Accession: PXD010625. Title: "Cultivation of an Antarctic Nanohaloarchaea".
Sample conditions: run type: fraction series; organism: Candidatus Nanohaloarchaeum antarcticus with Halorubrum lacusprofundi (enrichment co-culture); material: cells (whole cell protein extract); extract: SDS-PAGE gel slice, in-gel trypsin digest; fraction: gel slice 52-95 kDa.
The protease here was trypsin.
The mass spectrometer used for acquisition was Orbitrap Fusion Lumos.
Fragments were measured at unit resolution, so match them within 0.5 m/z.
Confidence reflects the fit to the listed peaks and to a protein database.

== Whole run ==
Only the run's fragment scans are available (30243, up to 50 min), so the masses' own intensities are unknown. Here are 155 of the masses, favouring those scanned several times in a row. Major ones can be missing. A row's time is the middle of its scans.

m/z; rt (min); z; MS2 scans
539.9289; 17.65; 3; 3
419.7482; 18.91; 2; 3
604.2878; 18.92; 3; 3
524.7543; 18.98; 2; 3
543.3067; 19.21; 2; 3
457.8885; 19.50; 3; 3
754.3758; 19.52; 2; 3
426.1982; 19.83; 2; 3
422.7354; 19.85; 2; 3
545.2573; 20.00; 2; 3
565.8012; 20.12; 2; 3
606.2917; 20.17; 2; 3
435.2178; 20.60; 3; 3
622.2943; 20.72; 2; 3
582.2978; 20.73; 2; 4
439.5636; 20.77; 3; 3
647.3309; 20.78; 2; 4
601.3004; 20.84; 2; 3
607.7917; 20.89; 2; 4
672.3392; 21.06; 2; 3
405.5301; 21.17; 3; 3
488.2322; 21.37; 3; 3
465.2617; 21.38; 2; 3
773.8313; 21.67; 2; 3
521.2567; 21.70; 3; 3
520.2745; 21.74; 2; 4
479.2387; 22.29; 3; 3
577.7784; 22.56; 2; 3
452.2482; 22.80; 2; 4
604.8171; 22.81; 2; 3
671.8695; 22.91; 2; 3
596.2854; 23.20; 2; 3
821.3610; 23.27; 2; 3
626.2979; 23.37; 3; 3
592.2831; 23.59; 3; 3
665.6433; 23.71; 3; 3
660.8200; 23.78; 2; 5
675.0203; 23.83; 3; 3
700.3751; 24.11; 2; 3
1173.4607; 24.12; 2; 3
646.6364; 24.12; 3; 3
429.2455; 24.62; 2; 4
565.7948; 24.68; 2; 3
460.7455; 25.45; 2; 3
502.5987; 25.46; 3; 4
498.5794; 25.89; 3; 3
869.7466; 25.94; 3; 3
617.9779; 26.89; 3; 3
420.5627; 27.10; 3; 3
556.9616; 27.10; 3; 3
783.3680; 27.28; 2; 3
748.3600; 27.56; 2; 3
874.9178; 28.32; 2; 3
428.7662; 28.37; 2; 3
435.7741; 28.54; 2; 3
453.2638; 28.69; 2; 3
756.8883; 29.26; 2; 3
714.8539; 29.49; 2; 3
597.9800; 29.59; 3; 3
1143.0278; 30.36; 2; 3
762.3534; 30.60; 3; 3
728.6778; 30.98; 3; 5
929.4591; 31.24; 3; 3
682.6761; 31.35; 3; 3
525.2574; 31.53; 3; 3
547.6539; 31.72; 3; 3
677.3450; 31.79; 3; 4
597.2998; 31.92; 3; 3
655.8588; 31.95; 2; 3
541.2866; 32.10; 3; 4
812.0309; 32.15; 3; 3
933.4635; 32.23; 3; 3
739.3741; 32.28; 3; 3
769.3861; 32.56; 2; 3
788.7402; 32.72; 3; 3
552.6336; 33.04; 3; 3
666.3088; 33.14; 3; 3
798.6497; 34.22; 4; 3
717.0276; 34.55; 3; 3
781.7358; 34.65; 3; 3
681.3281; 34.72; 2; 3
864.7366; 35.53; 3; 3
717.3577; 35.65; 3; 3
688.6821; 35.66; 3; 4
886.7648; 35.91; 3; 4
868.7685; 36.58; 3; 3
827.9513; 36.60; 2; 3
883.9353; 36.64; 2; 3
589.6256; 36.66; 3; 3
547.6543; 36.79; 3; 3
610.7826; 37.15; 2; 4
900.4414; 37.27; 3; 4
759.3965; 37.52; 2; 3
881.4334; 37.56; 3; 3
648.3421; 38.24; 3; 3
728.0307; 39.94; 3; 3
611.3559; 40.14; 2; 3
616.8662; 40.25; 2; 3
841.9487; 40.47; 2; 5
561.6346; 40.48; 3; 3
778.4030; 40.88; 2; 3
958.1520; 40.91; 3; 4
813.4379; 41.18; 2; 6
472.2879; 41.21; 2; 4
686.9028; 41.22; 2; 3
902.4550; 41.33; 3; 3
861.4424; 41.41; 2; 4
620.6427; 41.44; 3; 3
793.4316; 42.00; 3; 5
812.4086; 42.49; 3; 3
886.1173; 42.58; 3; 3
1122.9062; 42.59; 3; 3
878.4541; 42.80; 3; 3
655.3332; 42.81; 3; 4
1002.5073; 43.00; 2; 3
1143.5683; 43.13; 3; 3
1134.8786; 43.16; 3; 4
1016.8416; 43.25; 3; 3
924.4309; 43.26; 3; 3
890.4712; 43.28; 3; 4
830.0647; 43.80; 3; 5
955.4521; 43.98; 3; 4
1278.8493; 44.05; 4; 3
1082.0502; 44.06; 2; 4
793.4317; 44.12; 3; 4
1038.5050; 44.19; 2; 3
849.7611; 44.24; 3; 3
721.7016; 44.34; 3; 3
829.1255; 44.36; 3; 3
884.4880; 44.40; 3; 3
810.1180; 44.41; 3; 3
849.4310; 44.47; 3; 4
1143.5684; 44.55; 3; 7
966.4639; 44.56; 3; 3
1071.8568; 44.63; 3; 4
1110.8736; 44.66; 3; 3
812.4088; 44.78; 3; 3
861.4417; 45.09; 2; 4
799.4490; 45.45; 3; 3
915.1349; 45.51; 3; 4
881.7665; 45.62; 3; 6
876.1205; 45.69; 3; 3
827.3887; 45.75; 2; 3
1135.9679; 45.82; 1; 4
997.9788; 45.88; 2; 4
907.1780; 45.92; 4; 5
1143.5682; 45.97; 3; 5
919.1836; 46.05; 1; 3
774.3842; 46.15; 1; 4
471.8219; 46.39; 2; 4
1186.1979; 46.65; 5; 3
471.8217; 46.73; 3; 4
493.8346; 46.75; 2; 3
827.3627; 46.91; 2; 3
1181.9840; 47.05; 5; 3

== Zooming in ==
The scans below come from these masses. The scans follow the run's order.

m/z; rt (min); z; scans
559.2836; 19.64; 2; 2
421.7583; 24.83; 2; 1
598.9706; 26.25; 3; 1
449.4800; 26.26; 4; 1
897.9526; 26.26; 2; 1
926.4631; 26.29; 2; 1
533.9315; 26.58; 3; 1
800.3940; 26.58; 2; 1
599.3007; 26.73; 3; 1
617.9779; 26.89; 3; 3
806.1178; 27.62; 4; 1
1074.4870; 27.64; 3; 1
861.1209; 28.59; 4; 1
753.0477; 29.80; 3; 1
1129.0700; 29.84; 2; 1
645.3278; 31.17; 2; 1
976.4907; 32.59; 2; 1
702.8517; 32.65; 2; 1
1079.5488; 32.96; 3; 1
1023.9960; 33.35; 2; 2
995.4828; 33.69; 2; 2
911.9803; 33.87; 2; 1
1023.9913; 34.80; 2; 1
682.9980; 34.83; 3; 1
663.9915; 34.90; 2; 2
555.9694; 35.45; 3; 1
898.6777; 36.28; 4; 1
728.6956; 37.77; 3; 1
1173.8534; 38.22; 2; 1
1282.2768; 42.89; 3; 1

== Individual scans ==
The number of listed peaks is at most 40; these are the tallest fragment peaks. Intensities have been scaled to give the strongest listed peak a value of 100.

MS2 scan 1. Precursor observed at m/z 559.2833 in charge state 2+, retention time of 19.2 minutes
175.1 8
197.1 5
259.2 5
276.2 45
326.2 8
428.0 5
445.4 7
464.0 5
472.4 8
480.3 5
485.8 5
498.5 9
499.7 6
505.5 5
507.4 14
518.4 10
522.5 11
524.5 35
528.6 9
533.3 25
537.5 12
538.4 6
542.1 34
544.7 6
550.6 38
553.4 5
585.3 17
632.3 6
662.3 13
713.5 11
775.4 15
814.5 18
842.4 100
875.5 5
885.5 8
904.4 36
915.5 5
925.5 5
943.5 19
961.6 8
Proposed peptide: GREIEQETR
Match probability: 99%
Identified fragments: 175.1: y1, 197.1: b2-NH3, 259.2: y2-NH3, 276.2: y2, 326.2: b3-NH3, 533.3: y4, 550.6: precursor-H2O^2, 585.3: b5, 662.3: y5, 713.5: b6, 775.4: y6, 814.5: a7, 842.4: b7, 904.4: y7, 915.5: a8, 925.5: b8-H2O, 943.5: b8

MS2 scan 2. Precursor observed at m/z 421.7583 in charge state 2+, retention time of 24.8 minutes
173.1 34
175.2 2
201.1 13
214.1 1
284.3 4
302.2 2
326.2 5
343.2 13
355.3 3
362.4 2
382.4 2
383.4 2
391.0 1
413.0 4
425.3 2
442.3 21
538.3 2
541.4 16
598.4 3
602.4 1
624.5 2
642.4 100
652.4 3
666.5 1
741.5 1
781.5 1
Proposed peptide: TVTVVPAR
Match probability: 99%
Identified fragments: 173.1: a2, 175.2: y1, 201.1: b2, 284.3: b3-H2O, 302.2: b3, 326.2: y3-NH3, 343.2: y3, 362.4: y7-H2O^2, 383.4: b4-H2O, 413.0: precursor-H2O^2, 442.3: y4, 541.4: y5, 642.4: y6

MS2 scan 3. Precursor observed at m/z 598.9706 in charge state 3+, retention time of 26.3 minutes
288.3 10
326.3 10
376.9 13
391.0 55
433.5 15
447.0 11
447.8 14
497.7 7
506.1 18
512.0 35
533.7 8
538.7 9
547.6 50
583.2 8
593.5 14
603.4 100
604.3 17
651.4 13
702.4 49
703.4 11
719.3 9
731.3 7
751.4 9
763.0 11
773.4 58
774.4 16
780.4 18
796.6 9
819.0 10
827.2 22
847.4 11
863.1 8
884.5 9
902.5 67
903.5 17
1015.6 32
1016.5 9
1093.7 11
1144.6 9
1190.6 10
Proposed peptide: AAEKNHEIEAVGEELR
Match probability: 99%
Identified fragments: 288.3: y2, 326.3: b6^2, 391.0: b7^2, 512.0: b9^2, 547.6: b10^2, 603.4: y5, 604.3: y5 isotope, 651.4: b6, 702.4: y6, 703.4: y6 isotope, 773.4: y7, 774.4: y7 isotope, 780.4: b7, 827.2: y14^2, 884.5: y8-H2O, 902.5: y8, 903.5: y8 isotope, 1015.6: y9, 1016.5: y9 isotope, 1093.7: b10, 1144.6: y10

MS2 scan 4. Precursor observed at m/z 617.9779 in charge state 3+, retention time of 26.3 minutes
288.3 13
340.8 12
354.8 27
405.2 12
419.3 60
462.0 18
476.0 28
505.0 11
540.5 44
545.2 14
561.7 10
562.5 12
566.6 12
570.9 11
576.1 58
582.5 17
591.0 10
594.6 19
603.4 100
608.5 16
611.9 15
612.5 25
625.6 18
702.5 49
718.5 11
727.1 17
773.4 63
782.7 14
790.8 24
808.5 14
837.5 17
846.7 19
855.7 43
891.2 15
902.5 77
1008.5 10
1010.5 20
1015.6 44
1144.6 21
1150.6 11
Compared with scan 3, the neutral mass is about 57.02 Da heavier. The peaks in common include scan 3's y2, y5, y6, y7, y8, y9 and y10. Shifted by that mass, divided by the ion's charge: scan 3's b6^2 to 354.8, b7 to 837.5, b7^2 to 419.3, b9^2 to 540.5, b10 to 1150.6.
Proposed peptide: AAEKNH[Carbamidomethyl]EIEAVGEELR
Match probability: 65%
Alternative assignments: AAEK[Carbamidomethyl]NHEIEAVGEELR, 5%
The doubt is over which residue is modified.
Identified fragments for the leading candidate: 288.3: y2, 354.8: b6^2, 419.3: b7^2, 476.0: b8^2, 540.5: b9^2, 570.9: y14^3, 576.1: b10^2, 594.6: y15^3, 603.4: y5, 625.6: b11^2, 702.5: y6, 727.1: y12^2, 773.4: y7, 790.8: y13^2, 837.5: b7, 846.7: y14-H2O^2, 855.7: y14^2, 891.2: y15^2, 902.5: y8, 1015.6: y9, 1144.6: y10, 1150.6: b10

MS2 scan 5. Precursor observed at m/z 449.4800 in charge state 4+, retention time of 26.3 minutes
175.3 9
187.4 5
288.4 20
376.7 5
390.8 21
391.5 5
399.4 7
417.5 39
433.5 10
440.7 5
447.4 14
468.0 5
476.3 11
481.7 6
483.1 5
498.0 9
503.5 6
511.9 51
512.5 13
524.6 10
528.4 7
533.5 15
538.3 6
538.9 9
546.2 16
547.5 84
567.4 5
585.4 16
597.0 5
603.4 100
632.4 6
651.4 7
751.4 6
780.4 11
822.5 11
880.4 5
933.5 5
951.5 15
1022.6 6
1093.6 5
Same neutral mass as scan 3, at another charge and at about the same time. Shared peaks include that scan's b6, b7, b7^2, b9^2, b10, b10^2, y2 and y5.
Proposed peptide: AAEKNHEIEAVGEELR
Match probability: 99%
Identified fragments: 175.3: y1, 288.4: y2, 390.8: b7^2, 399.4: y3-H2O, 417.5: y3 or b12^3, 447.4: b8^2, 511.9: b9^2, 528.4: y4-H2O, 538.3: b10-H2O^2, 546.2: y4, 547.5: b10^2, 585.4: y5-H2O, 597.0: b11^2, 603.4: y5, 632.4: y11-H2O^2, 651.4: b6, 780.4: b7, 1022.6: b9, 1093.6: b10

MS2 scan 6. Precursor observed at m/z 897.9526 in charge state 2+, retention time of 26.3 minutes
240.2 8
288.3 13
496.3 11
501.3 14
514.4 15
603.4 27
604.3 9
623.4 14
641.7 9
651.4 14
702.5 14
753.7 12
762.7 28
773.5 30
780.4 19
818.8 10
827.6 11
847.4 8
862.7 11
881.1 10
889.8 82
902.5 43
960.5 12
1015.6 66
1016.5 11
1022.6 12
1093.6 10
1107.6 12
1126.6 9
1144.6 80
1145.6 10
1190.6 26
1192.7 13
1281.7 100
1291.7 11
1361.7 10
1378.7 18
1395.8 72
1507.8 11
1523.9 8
Same neutral mass as scan 5, at another charge and at about the same time. The peaks in common include scan 5's b6, b7, b9, b10, y2 and y5.
Proposed peptide: AAEKNHEIEAVGEELR
Match probability: 99%
Identified fragments: 288.3: y2, 496.3: b5-H2O, 514.4: b5, 603.4: y5, 604.3: y5 isotope, 623.4: a6, 641.7: y11^2, 651.4: b6, 702.5: y6, 762.7: y13^2, 773.5: y7, 780.4: b7, 862.7: y15^2, 902.5: y8, 1015.6: y9, 1016.5: y9 isotope, 1022.6: b9, 1093.6: b10, 1126.6: y10-H2O, 1144.6: y10, 1145.6: y10 isotope, 1192.7: b11, 1281.7: y11, 1361.7: b13-NH3, 1378.7: b13, 1395.8: y12, 1507.8: b14, 1523.9: y13

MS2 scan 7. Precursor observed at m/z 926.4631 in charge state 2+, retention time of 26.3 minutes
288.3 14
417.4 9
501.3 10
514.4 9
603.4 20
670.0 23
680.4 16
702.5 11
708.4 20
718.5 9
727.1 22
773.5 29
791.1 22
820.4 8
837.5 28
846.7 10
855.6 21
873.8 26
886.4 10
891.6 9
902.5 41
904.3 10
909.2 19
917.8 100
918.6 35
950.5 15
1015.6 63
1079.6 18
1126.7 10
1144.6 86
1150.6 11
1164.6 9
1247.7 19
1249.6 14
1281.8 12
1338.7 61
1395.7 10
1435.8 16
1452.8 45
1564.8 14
Relative to scan 5, the neutral mass is about 57.02 Da heavier. The peaks in common include that scan's y2 and y5. Moved by the same mass: that scan's b6 to 708.4, b7 to 837.5, b9 to 1079.6, b10 to 1150.6.
Proposed peptide: AAEKNH[Carbamidomethyl]EIEAVGEELR
Match probability: 85%
Identified fragments: 288.3: y2, 417.4: y3, 514.4: b5, 603.4: y5, 670.0: y11^2, 680.4: a6, 702.5: y6, 708.4: b6, 727.1: y12^2, 773.5: y7, 791.1: y13^2, 820.4: b7-NH3, 837.5: b7, 846.7: y14-H2O^2, 855.6: y14^2, 902.5: y8, 917.8: precursor-H2O^2, 950.5: b8, 1015.6: y9, 1079.6: b9, 1126.7: y10-H2O, 1144.6: y10, 1150.6: b10, 1249.6: b11, 1338.7: y11, 1435.8: b13, 1452.8: y12, 1564.8: b14

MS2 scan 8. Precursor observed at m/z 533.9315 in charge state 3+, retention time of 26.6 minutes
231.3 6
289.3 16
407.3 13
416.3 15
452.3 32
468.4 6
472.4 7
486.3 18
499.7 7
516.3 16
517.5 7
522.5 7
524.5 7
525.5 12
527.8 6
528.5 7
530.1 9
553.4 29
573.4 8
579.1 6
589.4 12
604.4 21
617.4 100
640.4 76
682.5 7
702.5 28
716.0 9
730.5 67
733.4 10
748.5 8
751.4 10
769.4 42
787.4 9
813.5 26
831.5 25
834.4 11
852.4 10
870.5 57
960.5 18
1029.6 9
Proposed peptide: RVETMITESTYGGR
Match probability: 99%
Identified fragments: 289.3: y3, 407.3: b7-H2O^2, 416.3: b7^2, 452.3: y4, 468.4: b4-H2O, 486.3: b4, 524.5: b9^2, 553.4: y5, 589.4: a5, 617.4: b5, 640.4: y6, 702.5: a6, 730.5: b6, 751.4: y7-H2O, 769.4: y7, 813.5: b7-H2O, 831.5: b7, 852.4: y8-H2O, 870.5: y8, 960.5: b8, 1029.6: b9-H2O

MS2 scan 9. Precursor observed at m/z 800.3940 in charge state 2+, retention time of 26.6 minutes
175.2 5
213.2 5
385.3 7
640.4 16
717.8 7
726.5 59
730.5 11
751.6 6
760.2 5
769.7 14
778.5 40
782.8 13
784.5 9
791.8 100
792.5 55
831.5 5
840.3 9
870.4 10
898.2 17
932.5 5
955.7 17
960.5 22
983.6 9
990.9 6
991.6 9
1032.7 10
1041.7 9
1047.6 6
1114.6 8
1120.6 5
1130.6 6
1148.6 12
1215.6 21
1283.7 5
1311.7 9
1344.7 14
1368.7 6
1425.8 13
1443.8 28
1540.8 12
Same neutral mass as scan 8, in a different charge state and at about the same time. Shared peaks include that scan's b6, b7, b8, y6 and y8.
Proposed peptide: RVETMITESTYGGR
Match probability: 99%
Identified fragments: 175.2: y1, 385.3: b3, 640.4: y6, 730.5: b6, 751.6: y7-H2O, 791.8: precursor-H2O^2, 831.5: b7, 870.4: y8, 932.5: a8, 960.5: b8, 983.6: y9, 1047.6: b9, 1114.6: y10, 1120.6: a10, 1130.6: b10-H2O, 1148.6: b10, 1215.6: y11, 1283.7: a11, 1311.7: b11, 1344.7: y12, 1368.7: b12, 1425.8: b13, 1443.8: y13

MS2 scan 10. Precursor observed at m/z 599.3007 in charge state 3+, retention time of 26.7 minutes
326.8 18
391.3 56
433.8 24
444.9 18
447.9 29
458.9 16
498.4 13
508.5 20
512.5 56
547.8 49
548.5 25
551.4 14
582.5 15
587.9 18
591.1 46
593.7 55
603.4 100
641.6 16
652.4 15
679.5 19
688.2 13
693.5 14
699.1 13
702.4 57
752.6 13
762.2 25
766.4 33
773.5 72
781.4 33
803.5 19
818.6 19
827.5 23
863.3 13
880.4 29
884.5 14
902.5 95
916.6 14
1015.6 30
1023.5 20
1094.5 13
Relative to scan 6, this peptide measures about 0.99 Da heavier. Recurring here: that scan's y5, y6, y7, y8, y9 and y11^2.
Proposed peptide: AAEKN[Deamidated]HEIEAVGEELR
Match probability: 90%
Identified fragments: 326.8: b6^2, 391.3: b7^2, 447.9: b8^2, 508.5: y9^2, 512.5: b9^2, 547.8: b10^2, 593.7: precursor-H2O^3, 603.4: y5, 641.6: y11^2, 652.4: b6, 699.1: y12^2, 702.4: y6, 773.5: y7, 781.4: b7, 818.6: y14-H2O^2, 827.5: y14^2, 863.3: y15^2, 884.5: y8-H2O, 902.5: y8, 1015.6: y9, 1023.5: b9, 1094.5: b10

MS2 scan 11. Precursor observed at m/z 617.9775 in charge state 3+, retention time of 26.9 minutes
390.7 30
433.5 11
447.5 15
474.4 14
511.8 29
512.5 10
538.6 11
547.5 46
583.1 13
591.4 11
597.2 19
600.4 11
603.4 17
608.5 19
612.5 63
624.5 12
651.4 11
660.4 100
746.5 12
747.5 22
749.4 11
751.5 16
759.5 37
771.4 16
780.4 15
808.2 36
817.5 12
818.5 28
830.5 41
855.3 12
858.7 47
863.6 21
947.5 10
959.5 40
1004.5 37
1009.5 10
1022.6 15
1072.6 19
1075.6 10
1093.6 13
Relative to scan 5, this peptide measures about 57.02 Da heavier. The peaks in common include scan 5's b7, b7^2, b8^2, b9, b9^2, b10, b10^2 and b11^2. Shifted by that mass: that scan's y4 to 603.4, y5 to 660.4.
Proposed peptide: AAEKNHEIEAVGEE[Carbamidomethyl]LR
Match probability: 55%
Alternative assignments: AAEKNHEIEAVGE[Carbamidomethyl]ELR, 15%
The doubt is over which residue is modified.
Identified fragments for the leading candidate: 390.7: b7^2, 447.5: b8^2, 474.4: y3, 511.8: b9^2, 547.5: b10^2, 597.2: b11^2, 603.4: y4, 651.4: b6, 660.4: y5, 759.5: y6, 780.4: b7, 830.5: y7, 959.5: y8, 1004.5: b9-H2O, 1022.6: b9, 1072.6: y9, 1075.6: b10-H2O, 1093.6: b10

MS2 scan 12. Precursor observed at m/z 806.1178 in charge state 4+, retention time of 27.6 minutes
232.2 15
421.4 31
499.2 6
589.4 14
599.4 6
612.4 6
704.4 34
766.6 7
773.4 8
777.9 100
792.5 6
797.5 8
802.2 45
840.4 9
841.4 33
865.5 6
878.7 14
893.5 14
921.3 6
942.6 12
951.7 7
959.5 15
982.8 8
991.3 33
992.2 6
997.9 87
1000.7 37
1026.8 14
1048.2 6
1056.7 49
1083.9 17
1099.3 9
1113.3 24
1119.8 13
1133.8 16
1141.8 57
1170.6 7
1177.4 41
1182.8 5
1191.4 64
Proposed peptide: DVREEYTYNAGEGERNDLIGVHDQNDGR
Match probability: 99%
Identified fragments: 232.2: y2, 421.4: y7^2, 499.2: y9^2, 589.4: y5, 599.4: y16^3, 704.4: y6, 792.5: b6, 840.4: b22^3, 841.4: y7, 878.7: b23^3, 893.5: b7, 921.3: b24^3, 942.6: b16^2, 959.5: b25^3, 991.3: y18^2, 997.9: b26^3, 1026.8: y19^2, 1056.7: b18^2, 1083.9: y20^2, 1113.3: b19^2, 1141.8: b20^2, 1170.6: b9, 1191.4: b21^2

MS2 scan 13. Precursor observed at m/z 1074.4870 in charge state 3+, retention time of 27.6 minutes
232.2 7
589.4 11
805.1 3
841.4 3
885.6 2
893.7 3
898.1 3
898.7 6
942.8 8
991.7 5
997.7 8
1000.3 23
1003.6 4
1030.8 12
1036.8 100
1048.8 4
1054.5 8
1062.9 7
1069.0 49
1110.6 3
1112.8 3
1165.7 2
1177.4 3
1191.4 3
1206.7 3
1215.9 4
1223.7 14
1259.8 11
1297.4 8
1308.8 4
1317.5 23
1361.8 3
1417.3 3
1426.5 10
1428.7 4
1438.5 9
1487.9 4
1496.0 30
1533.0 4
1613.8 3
The same neutral mass as scan 12, in a different charge state and at about the same time. The peaks in common include scan 12's b7, b16^2, b21^2, y2, y5 and y7.
Proposed peptide: DVREEYTYNAGEGERNDLIGVHDQNDGR
Match probability: 99%
Identified fragments: 232.2: y2, 589.4: y5, 841.4: y7, 885.6: b15^2, 893.7: b7, 898.1: y16^2, 942.8: b16^2, 997.7: b26^3 or y9, 1000.3: b17^2, 1110.6: y10, 1191.4: b21^2, 1215.9: y22^2, 1223.7: y11, 1259.8: b22^2, 1297.4: y23^2, 1317.5: b23^2, 1361.8: y24^2, 1417.3: y25-H2O^2, 1426.5: y25^2, 1438.5: b25^2, 1496.0: b26^2, 1613.8: b14

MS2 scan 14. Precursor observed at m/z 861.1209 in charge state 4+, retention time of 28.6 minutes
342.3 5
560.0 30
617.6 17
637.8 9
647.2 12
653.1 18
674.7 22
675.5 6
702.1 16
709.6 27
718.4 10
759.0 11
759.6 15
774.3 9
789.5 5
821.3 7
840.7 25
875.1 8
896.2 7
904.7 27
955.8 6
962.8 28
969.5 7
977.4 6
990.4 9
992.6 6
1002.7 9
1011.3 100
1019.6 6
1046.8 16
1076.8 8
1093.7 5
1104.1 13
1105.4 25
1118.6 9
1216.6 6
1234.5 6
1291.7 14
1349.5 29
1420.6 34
Proposed peptide: GAGSDRDDESDEDAPDEYVLAN[Deamidated]GDRQTGLSER via the M+1 peak
Match probability: 85%
Identified fragments: 560.0: y10^2, 617.6: y11^2 or b12^2, 653.1: y12^2, 674.7: y18^3, 709.6: y13^2, 759.0: y14^2, 759.6: b15^2, 774.3: b8, 840.7: y15^2, 896.2: y16-H2O^2, 962.8: y17^2 or b18^2, 990.4: b10, 1011.3: y18^2, 1046.8: y19^2 or b30^3, 1104.1: y20^2, 1105.4: b11, 1118.6: y10, 1234.5: b12, 1349.5: b13, 1420.6: b14

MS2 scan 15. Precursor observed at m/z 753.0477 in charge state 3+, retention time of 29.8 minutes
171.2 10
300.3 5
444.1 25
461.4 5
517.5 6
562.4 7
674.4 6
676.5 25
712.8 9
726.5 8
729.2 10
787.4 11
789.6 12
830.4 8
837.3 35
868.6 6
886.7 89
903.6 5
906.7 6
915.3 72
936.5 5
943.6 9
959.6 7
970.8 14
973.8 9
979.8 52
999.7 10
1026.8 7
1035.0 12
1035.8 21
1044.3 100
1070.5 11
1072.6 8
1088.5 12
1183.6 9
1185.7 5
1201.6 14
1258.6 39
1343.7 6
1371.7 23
Proposed peptide: AVEEGVTDRDGELPINTSGGLK
Match probability: 99%
Identified fragments: 171.2: b2, 444.1: y9^2, 461.4: y5, 562.4: y6, 676.5: y7, 729.2: y14^2, 789.6: y8, 837.3: y16^2, 868.6: y9-H2O, 886.7: y9 or y17^2, 915.3: y18^2, 970.8: y19-H2O^2 or b19^2, 979.8: y19^2, 999.7: y10, 1044.3: y20^2, 1072.6: b10, 1185.7: y12, 1258.6: b12, 1343.7: a13, 1371.7: b13

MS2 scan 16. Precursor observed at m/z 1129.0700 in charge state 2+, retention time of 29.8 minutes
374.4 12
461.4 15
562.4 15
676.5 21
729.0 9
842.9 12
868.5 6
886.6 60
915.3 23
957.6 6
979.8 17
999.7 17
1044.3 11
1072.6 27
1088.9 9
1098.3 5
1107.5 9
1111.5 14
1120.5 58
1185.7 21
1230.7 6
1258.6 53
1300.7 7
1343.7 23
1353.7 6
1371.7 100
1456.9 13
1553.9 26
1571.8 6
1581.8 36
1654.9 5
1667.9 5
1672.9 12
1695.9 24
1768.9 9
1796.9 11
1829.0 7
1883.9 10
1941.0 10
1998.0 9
Same neutral mass as scan 15, at another charge and at about the same time. Recurring here: scan 15's y6, y7, y10, y12, y14^2, y18^2, y19^2 and y20^2.
Proposed peptide: AVEEGVTDRDGELPINTSGGLK
Match probability: 99%
Identified fragments: 374.4: y4, 461.4: y5, 562.4: y6, 676.5: y7, 729.0: y14^2, 868.5: y9-H2O, 886.6: y9, 915.3: y18^2, 957.6: b9, 979.8: y19^2, 999.7: y10, 1044.3: y20^2, 1072.6: b10, 1111.5: b11-H2O, 1120.5: precursor-H2O^2, 1185.7: y12, 1230.7: a12, 1258.6: b12, 1300.7: y13, 1343.7: a13, 1353.7: b13-H2O, 1371.7: b13, 1456.9: y14, 1553.9: y15-H2O or a15, 1571.8: y15, 1581.8: b15, 1654.9: y16-H2O, 1667.9: a16, 1672.9: y16, 1695.9: b16, 1768.9: a17, 1796.9: b17, 1829.0: y18, 1883.9: b18, 1941.0: b19, 1998.0: b20

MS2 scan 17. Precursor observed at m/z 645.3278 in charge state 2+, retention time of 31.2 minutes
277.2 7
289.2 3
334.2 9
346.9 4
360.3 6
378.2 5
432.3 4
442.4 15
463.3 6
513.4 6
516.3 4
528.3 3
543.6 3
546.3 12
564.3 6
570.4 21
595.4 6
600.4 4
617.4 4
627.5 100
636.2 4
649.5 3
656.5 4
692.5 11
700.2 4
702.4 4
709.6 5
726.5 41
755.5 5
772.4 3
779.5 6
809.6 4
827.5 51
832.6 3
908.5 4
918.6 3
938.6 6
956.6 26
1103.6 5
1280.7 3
Proposed peptide: DAFETVGGAPLGR
Match probability: 99%
Identified fragments: 334.2: b3, 442.4: y4, 463.3: b4, 513.4: y5, 546.3: b5-H2O, 564.3: b5, 570.4: y6, 627.5: y7, 692.5: a7, 702.4: b7-H2O, 709.6: y8-NH3, 726.5: y8, 809.6: y9-H2O, 827.5: y9, 938.6: y10-H2O, 956.6: y10, 1103.6: y11

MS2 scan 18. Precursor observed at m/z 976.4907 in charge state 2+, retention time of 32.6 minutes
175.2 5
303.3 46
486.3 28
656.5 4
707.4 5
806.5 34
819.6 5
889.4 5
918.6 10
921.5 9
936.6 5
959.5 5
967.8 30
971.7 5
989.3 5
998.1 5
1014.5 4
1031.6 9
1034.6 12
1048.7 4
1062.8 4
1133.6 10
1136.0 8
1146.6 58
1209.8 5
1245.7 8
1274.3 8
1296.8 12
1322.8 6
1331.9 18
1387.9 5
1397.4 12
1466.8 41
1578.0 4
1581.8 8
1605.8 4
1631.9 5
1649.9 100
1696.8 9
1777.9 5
Proposed peptide: VRDDGLYVLDVSTTDQR
Match probability: 99%
Identified fragments: 175.2: y1, 303.3: y2, 486.3: b4, 656.5: b6, 707.4: y6, 806.5: y7, 819.6: b7, 889.4: b16^2, 918.6: b8, 921.5: y8, 967.8: precursor-H2O^2, 1014.5: b9-NH3, 1031.6: b9, 1034.6: y9, 1133.6: y10, 1146.6: b10, 1245.7: b11, 1296.8: y11, 1466.8: y13, 1581.8: y14, 1631.9: b15-H2O, 1649.9: b15, 1696.8: y15, 1777.9: b16

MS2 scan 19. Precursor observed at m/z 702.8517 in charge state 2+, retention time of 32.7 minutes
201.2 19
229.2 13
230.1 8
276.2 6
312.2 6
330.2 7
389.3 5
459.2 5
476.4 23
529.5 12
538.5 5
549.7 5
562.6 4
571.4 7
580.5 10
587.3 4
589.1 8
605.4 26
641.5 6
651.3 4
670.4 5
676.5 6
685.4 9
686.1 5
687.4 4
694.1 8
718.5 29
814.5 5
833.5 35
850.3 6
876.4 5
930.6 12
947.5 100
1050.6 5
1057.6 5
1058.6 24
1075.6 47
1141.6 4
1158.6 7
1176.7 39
Proposed peptide: DLTQNDLESLTR
Match probability: 99%
Identified fragments: 201.2: a2, 229.2: b2, 276.2: y2, 312.2: b3-H2O, 330.2: b3, 389.3: y3, 459.2: y4-NH3, 476.4: y4, 529.5: y9-H2O^2, 538.5: y9^2, 587.3: y5-H2O, 589.1: y10^2, 605.4: y5, 670.4: b6-NH3, 687.4: b6, 694.1: precursor-H2O^2, 718.5: y6, 833.5: y7, 930.6: y8-NH3, 947.5: y8, 1057.6: y9-H2O, 1058.6: y9-NH3, 1075.6: y9, 1158.6: y10-H2O, 1176.7: y10

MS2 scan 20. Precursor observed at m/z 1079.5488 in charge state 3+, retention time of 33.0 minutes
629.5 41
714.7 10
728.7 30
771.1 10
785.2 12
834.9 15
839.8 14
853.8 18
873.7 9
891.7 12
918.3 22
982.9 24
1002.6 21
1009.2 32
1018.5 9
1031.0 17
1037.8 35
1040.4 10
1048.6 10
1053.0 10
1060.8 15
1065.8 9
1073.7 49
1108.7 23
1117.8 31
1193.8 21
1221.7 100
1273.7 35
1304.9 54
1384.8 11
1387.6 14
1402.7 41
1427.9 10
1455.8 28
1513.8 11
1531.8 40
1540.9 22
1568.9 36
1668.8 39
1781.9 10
Proposed peptide: ANYVIDRYLLPHLHEEGVDEEDVRINK
Match probability: 85%
Identified fragments: 629.5: y5, 728.7: b12^2, 785.2: b13^2, 834.9: y14^2, 853.8: b14^2, 873.7: y7, 891.7: y15^2, 918.3: b15^2, 982.9: b16^2, 1002.6: y8, 1031.0: b26^3, 1060.8: b18^2, 1073.7: precursor-H2O^3, 1108.7: b9, 1117.8: y9, 1193.8: a10, 1221.7: b10, 1273.7: y11, 1304.9: b22^2, 1384.8: y12-H2O, 1402.7: y12, 1427.9: a12, 1455.8: b12, 1513.8: y13-H2O, 1531.8: y13, 1568.9: b13, 1668.8: y14, 1781.9: y15

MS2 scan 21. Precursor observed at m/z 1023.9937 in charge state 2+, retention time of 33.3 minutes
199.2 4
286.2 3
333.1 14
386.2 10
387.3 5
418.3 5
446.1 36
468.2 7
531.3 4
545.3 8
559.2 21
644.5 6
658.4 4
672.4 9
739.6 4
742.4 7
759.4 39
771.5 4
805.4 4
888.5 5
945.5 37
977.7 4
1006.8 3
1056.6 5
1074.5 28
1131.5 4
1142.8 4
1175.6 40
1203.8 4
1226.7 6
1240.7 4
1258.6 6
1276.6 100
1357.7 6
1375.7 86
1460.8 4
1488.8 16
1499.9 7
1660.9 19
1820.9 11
Proposed peptide: IIC[Carbamidomethyl]D[Carbamidomethyl]IVTTEGEPFEGGPR
Match probability: 90%
Identified fragments: 199.2: a2, 386.2: y4, 531.3: a4, 559.2: b4, 672.4: b5, 742.4: y7-NH3, 759.4: y7, 771.5: b6, 888.5: y8, 945.5: y9, 1056.6: y10-H2O, 1074.5: y10, 1131.5: a10, 1175.6: y11, 1258.6: y12-H2O, 1276.6: y12, 1375.7: y13, 1488.8: y14, 1660.9: y15, 1820.9: y16

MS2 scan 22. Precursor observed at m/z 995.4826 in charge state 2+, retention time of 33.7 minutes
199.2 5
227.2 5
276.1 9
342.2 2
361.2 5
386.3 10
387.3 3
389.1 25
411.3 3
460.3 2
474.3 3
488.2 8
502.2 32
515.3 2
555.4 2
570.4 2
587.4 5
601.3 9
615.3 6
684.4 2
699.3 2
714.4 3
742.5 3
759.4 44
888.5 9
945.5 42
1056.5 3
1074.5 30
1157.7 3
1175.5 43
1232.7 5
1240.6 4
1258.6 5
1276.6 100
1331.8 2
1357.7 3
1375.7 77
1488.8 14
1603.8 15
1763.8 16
Compared with scan 21, the neutral mass is about 57.02 Da lighter. Shared peaks include that scan's y4, y7, y9, y10, y11, y12, y13 and y14. Moved by the same mass: scan 21's b4 to 502.2, b5 to 615.3, b6 to 714.4, y15 to 1603.8, y16 to 1763.8.
Proposed peptide: IIC[Carbamidomethyl]DIVTTEGEPFEGGPR
Match probability: 99%
Identified fragments: 199.2: a2, 227.2: b2, 386.3: y4, 474.3: a4, 502.2: b4, 515.3: y5, 587.4: a5, 615.3: b5, 714.4: b6, 742.5: y7-NH3, 759.4: y7, 888.5: y8 or a8, 945.5: y9, 1056.5: y10-H2O, 1074.5: y10, 1157.7: y11-H2O, 1175.5: y11, 1258.6: y12-H2O, 1276.6: y12, 1357.7: y13-H2O, 1375.7: y13, 1488.8: y14, 1603.8: y15, 1763.8: y16

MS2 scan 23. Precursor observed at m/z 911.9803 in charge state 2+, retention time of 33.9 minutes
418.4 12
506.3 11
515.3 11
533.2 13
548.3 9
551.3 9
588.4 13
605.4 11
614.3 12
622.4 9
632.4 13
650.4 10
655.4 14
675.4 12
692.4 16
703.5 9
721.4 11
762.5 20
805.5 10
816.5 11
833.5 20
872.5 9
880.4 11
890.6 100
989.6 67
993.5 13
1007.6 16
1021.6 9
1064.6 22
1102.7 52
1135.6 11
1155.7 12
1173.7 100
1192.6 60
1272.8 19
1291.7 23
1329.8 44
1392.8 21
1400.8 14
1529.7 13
Proposed peptide: GYDSAGVALVGASSGLTVAK
Match probability: 99%
Identified fragments: 418.4: y4, 533.2: b6-H2O, 551.3: b6, 588.4: y6, 622.4: a7, 632.4: b7-H2O, 650.4: b7, 675.4: y7, 721.4: b8, 762.5: y8, 816.5: y9-NH3 or b9-H2O, 833.5: y9, 872.5: y10-H2O, 890.6: y10, 989.6: y11, 1102.7: y12, 1155.7: y13-H2O, 1173.7: y13, 1272.8: y14, 1329.8: y15, 1400.8: y16

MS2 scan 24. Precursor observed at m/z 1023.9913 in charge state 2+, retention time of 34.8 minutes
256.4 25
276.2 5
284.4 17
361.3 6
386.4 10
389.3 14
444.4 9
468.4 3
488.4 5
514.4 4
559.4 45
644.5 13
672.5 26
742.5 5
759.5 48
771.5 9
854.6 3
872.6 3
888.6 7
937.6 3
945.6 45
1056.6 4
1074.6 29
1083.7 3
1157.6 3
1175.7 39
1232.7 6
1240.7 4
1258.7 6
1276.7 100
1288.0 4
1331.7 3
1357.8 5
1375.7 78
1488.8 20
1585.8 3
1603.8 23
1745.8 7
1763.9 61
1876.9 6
The same precursor as scan 21, but 2 min later. A modification may sit on another residue here, which would move the fragments between the two sites. The peaks in common include that scan's y7, y8, y9, y10, y11, y12, y13 and y14.
Proposed peptide: [Carbamidomethyl]-IIC[Carbamidomethyl]DIVTTEGEPFEGGPR
Match probability: 65%
Identified fragments: 256.4: a2, 284.4: b2, 386.4: y4, 444.4: b3, 559.4: b4, 644.5: a5 or y6-H2O, 672.5: b5, 742.5: y7-NH3, 759.5: y7, 771.5: b6, 854.6: b7-H2O, 872.6: b7, 888.6: y8, 945.6: y9, 1056.6: y10-H2O, 1074.6: y10, 1157.6: y11-H2O, 1175.7: y11, 1258.7: y12-H2O, 1276.7: y12, 1375.7: y13, 1488.8: y14, 1585.8: y15-H2O, 1603.8: y15, 1745.8: y16-H2O, 1763.9: y16, 1876.9: y17

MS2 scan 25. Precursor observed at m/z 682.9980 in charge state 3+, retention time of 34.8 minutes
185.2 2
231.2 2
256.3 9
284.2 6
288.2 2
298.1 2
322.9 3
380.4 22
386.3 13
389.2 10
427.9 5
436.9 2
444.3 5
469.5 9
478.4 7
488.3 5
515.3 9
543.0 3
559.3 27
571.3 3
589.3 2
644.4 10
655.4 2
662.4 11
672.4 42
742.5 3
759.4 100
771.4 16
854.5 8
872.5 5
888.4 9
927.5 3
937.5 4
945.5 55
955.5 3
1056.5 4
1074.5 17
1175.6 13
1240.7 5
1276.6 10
Same neutral mass as scan 21, in a different charge state, but 2 min later. A modification may sit on another residue here, which would move the fragments between the two sites. The peaks in common include that scan's b6, y4, y7, y8, y9, y10, y11 and y12.
Proposed peptide: [Carbamidomethyl]-IIC[Carbamidomethyl]DIVTTEGEPFEGGPR
Match probability: 70%
Identified fragments: 256.3: a2, 284.2: b2, 380.4: y7^2, 386.3: y4, 444.3: b3, 515.3: y5, 543.0: b9-H2O^2, 559.3: b4, 571.3: b10-H2O^2, 644.4: y6-H2O or a5, 655.4: b5-NH3, 662.4: y6, 672.4: b5, 742.5: y7-NH3, 759.4: y7, 771.4: b6, 854.5: b7-H2O, 872.5: b7, 888.4: y8, 927.5: y9-H2O, 945.5: y9, 955.5: b8-H2O, 1056.5: y10-H2O, 1074.5: y10, 1175.6: y11, 1276.6: y12

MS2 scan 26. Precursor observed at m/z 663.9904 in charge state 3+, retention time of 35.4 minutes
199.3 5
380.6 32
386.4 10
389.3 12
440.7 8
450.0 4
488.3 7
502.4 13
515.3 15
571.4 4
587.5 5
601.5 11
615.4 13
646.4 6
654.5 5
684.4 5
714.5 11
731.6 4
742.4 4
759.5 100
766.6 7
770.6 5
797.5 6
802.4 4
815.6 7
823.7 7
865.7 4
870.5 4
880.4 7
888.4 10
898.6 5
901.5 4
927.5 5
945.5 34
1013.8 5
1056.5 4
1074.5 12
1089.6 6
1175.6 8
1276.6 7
The same neutral mass as scan 22, at another charge, but 2 min later. The peaks in common include scan 22's b6, y4, y5, y7, y9, y10, y11 and y12.
Proposed peptide: IIC[Carbamidomethyl]DIVTTEGEPFEGGPR
Match probability: 99%
Identified fragments: 199.3: a2, 380.6: y7^2, 386.4: y4, 502.4: b4, 515.3: y5, 587.5: a5, 615.4: b5, 714.5: b6, 742.4: y7-NH3, 759.5: y7, 797.5: b7-H2O, 802.4: y15^2, 815.6: b7, 870.5: y8-H2O, 888.4: y8, 898.6: b8-H2O, 927.5: y9-H2O, 945.5: y9, 1074.5: y10, 1175.6: y11, 1276.6: y12

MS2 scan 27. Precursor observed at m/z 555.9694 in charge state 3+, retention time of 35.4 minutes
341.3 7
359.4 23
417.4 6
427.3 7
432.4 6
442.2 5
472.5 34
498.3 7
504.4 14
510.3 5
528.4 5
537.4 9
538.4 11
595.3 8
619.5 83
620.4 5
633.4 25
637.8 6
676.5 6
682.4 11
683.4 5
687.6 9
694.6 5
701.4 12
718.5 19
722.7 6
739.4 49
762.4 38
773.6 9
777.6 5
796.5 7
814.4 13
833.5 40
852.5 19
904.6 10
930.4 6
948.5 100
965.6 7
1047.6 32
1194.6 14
Proposed peptide: RALYEEADVFIIAR
Match probability: 99%
Identified fragments: 359.4: y3, 472.5: y4, 504.4: b4, 619.5: y5, 620.4: y5 isotope, 633.4: b5, 701.4: y6-NH3, 718.5: y6, 762.4: b6, 833.5: y7 or b7, 904.6: y8, 930.4: b8-H2O, 948.5: b8, 1047.6: b9, 1194.6: b10

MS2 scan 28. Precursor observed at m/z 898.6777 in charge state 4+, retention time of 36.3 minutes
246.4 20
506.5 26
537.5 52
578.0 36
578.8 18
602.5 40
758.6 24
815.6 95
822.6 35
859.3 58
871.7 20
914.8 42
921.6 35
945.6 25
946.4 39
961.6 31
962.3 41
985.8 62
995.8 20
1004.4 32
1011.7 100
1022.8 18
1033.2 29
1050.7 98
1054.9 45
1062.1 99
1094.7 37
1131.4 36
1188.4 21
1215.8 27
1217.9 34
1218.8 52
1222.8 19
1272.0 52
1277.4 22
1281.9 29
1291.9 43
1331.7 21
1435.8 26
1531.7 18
Proposed peptide: NATHLPGMVEPALC[Carbamidomethyl]MPDGHQGYGFPVGGVGAIDAR
Match probability: 99%
Identified fragments: 246.4: y2, 506.5: y11^2, 537.5: b5, 602.5: y6, 758.6: y8, 815.6: y9, 822.6: b8, 914.8: y10, 921.6: b9, 945.6: b27^3, 946.4: b18^2, 985.8: y20^2, 1011.7: y11, 1050.7: b10, 1131.4: y22^2, 1215.8: y13, 1217.9: b23^2, 1218.8: b12, 1272.0: y25^2, 1435.8: y15

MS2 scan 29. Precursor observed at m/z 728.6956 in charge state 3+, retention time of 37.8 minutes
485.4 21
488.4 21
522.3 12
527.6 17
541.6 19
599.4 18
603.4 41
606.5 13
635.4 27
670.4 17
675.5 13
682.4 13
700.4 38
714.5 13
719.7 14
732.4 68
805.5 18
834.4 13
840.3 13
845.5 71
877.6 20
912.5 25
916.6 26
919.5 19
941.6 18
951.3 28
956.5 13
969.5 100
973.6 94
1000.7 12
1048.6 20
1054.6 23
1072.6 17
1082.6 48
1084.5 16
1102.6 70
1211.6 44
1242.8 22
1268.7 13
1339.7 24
Proposed peptide: unknown

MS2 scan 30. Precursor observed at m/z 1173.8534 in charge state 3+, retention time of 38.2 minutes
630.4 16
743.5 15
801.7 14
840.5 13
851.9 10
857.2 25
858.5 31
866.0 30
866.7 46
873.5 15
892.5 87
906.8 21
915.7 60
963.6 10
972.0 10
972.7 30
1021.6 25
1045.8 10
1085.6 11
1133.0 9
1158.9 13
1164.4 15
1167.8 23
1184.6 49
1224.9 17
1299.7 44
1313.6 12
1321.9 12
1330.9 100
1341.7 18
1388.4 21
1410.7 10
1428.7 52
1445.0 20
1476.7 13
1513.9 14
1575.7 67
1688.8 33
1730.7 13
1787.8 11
Proposed peptide: EYAEHIDPDRDPYEVLFEDYEPC[Carbamidomethyl]LSMER via the M+2 peak
Match probability: 90%
Identified fragments: 630.4: b5, 743.5: b6, 801.7: b13^2, 840.5: b7-H2O, 857.2: b14-H2O^2, 858.5: b7, 866.0: b14^2, 892.5: y7, 915.7: b15^2, 972.0: b16^2, 1021.6: y8, 1045.8: b17^2, 1158.9: b19-H2O^2, 1167.8: b19^2, 1184.6: y9, 1224.9: y19^2, 1299.7: y10, 1313.6: b21^2 or a11, 1321.9: y21-H2O^2, 1330.9: y21^2, 1341.7: b11, 1388.4: y22^2, 1410.7: y11-H2O or a12, 1428.7: y11, 1445.0: y23^2, 1575.7: y12, 1688.8: y13, 1730.7: b14, 1787.8: y14

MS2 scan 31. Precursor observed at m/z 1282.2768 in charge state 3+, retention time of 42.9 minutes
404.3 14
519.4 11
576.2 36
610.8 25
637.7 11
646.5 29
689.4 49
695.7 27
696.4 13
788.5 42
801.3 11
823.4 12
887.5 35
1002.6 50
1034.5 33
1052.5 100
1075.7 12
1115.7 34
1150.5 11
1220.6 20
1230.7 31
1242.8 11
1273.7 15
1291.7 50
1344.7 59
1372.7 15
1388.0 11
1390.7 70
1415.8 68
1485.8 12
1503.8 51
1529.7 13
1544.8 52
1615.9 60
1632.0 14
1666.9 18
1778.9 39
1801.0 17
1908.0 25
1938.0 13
Proposed peptide: ELISHDQGGDPAAVIYDGVEYAEANDIDVVLGDTAGR
Match probability: 99%
Identified fragments: 404.3: y4, 519.4: y5, 576.2: y6, 610.8: b12^2, 646.5: b13^2, 689.4: y7, 788.5: y8, 823.4: b7, 887.5: y9, 1002.6: y10, 1052.5: b10, 1115.7: y11 or b21^2, 1220.6: b12, 1230.7: y12, 1273.7: b13-H2O, 1291.7: b13, 1344.7: y13, 1372.7: b14-H2O, 1390.7: b14, 1415.8: y14, 1485.8: b15-H2O, 1503.8: b15, 1529.7: b29^2, 1544.8: y15, 1615.9: y16, 1666.9: b16, 1778.9: y17, 1908.0: y18, 1938.0: b19

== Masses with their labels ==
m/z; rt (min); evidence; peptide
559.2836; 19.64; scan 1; GREIEQETR
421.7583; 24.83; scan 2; TVTVVPAR
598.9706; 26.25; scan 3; AAEKNHEIEAVGEELR
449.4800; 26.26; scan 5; AAEKNHEIEAVGEELR
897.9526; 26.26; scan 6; AAEKNHEIEAVGEELR
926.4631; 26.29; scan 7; AAEKNH[Carbamidomethyl]EIEAVGEELR
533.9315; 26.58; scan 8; RVETMITESTYGGR
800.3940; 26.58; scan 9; RVETMITESTYGGR
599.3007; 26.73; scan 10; AAEKN[Deamidated]HEIEAVGEELR
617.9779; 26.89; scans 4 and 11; AAEKNH[Carbamidomethyl]EIEAVGEELR (uncertain)
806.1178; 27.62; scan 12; DVREEYTYNAGEGERNDLIGVHDQNDGR
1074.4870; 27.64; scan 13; DVREEYTYNAGEGERNDLIGVHDQNDGR
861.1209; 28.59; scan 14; GAGSDRDDESDEDAPDEYVLAN[Deamidated]GDRQTGLSER via the M+1 peak
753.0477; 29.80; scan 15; AVEEGVTDRDGELPINTSGGLK
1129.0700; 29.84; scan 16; AVEEGVTDRDGELPINTSGGLK
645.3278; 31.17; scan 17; DAFETVGGAPLGR
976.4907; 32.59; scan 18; VRDDGLYVLDVSTTDQR
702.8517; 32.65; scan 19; DLTQNDLESLTR
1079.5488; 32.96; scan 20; ANYVIDRYLLPHLHEEGVDEEDVRINK
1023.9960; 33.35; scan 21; IIC[Carbamidomethyl]D[Carbamidomethyl]IVTTEGEPFEGGPR
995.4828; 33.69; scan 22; IIC[Carbamidomethyl]DIVTTEGEPFEGGPR
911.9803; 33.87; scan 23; GYDSAGVALVGASSGLTVAK
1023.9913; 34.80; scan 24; [Carbamidomethyl]-IIC[Carbamidomethyl]DIVTTEGEPFEGGPR (uncertain)
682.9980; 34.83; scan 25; [Carbamidomethyl]-IIC[Carbamidomethyl]DIVTTEGEPFEGGPR (uncertain)
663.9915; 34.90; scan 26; IIC[Carbamidomethyl]DIVTTEGEPFEGGPR
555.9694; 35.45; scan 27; RALYEEADVFIIAR
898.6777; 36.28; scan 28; NATHLPGMVEPALC[Carbamidomethyl]MPDGHQGYGFPVGGVGAIDAR
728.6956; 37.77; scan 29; no label
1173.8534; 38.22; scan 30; EYAEHIDPDRDPYEVLFEDYEPC[Carbamidomethyl]LSMER via the M+2 peak
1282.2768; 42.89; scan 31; ELISHDQGGDPAAVIYDGVEYAEANDIDVVLGDTAGR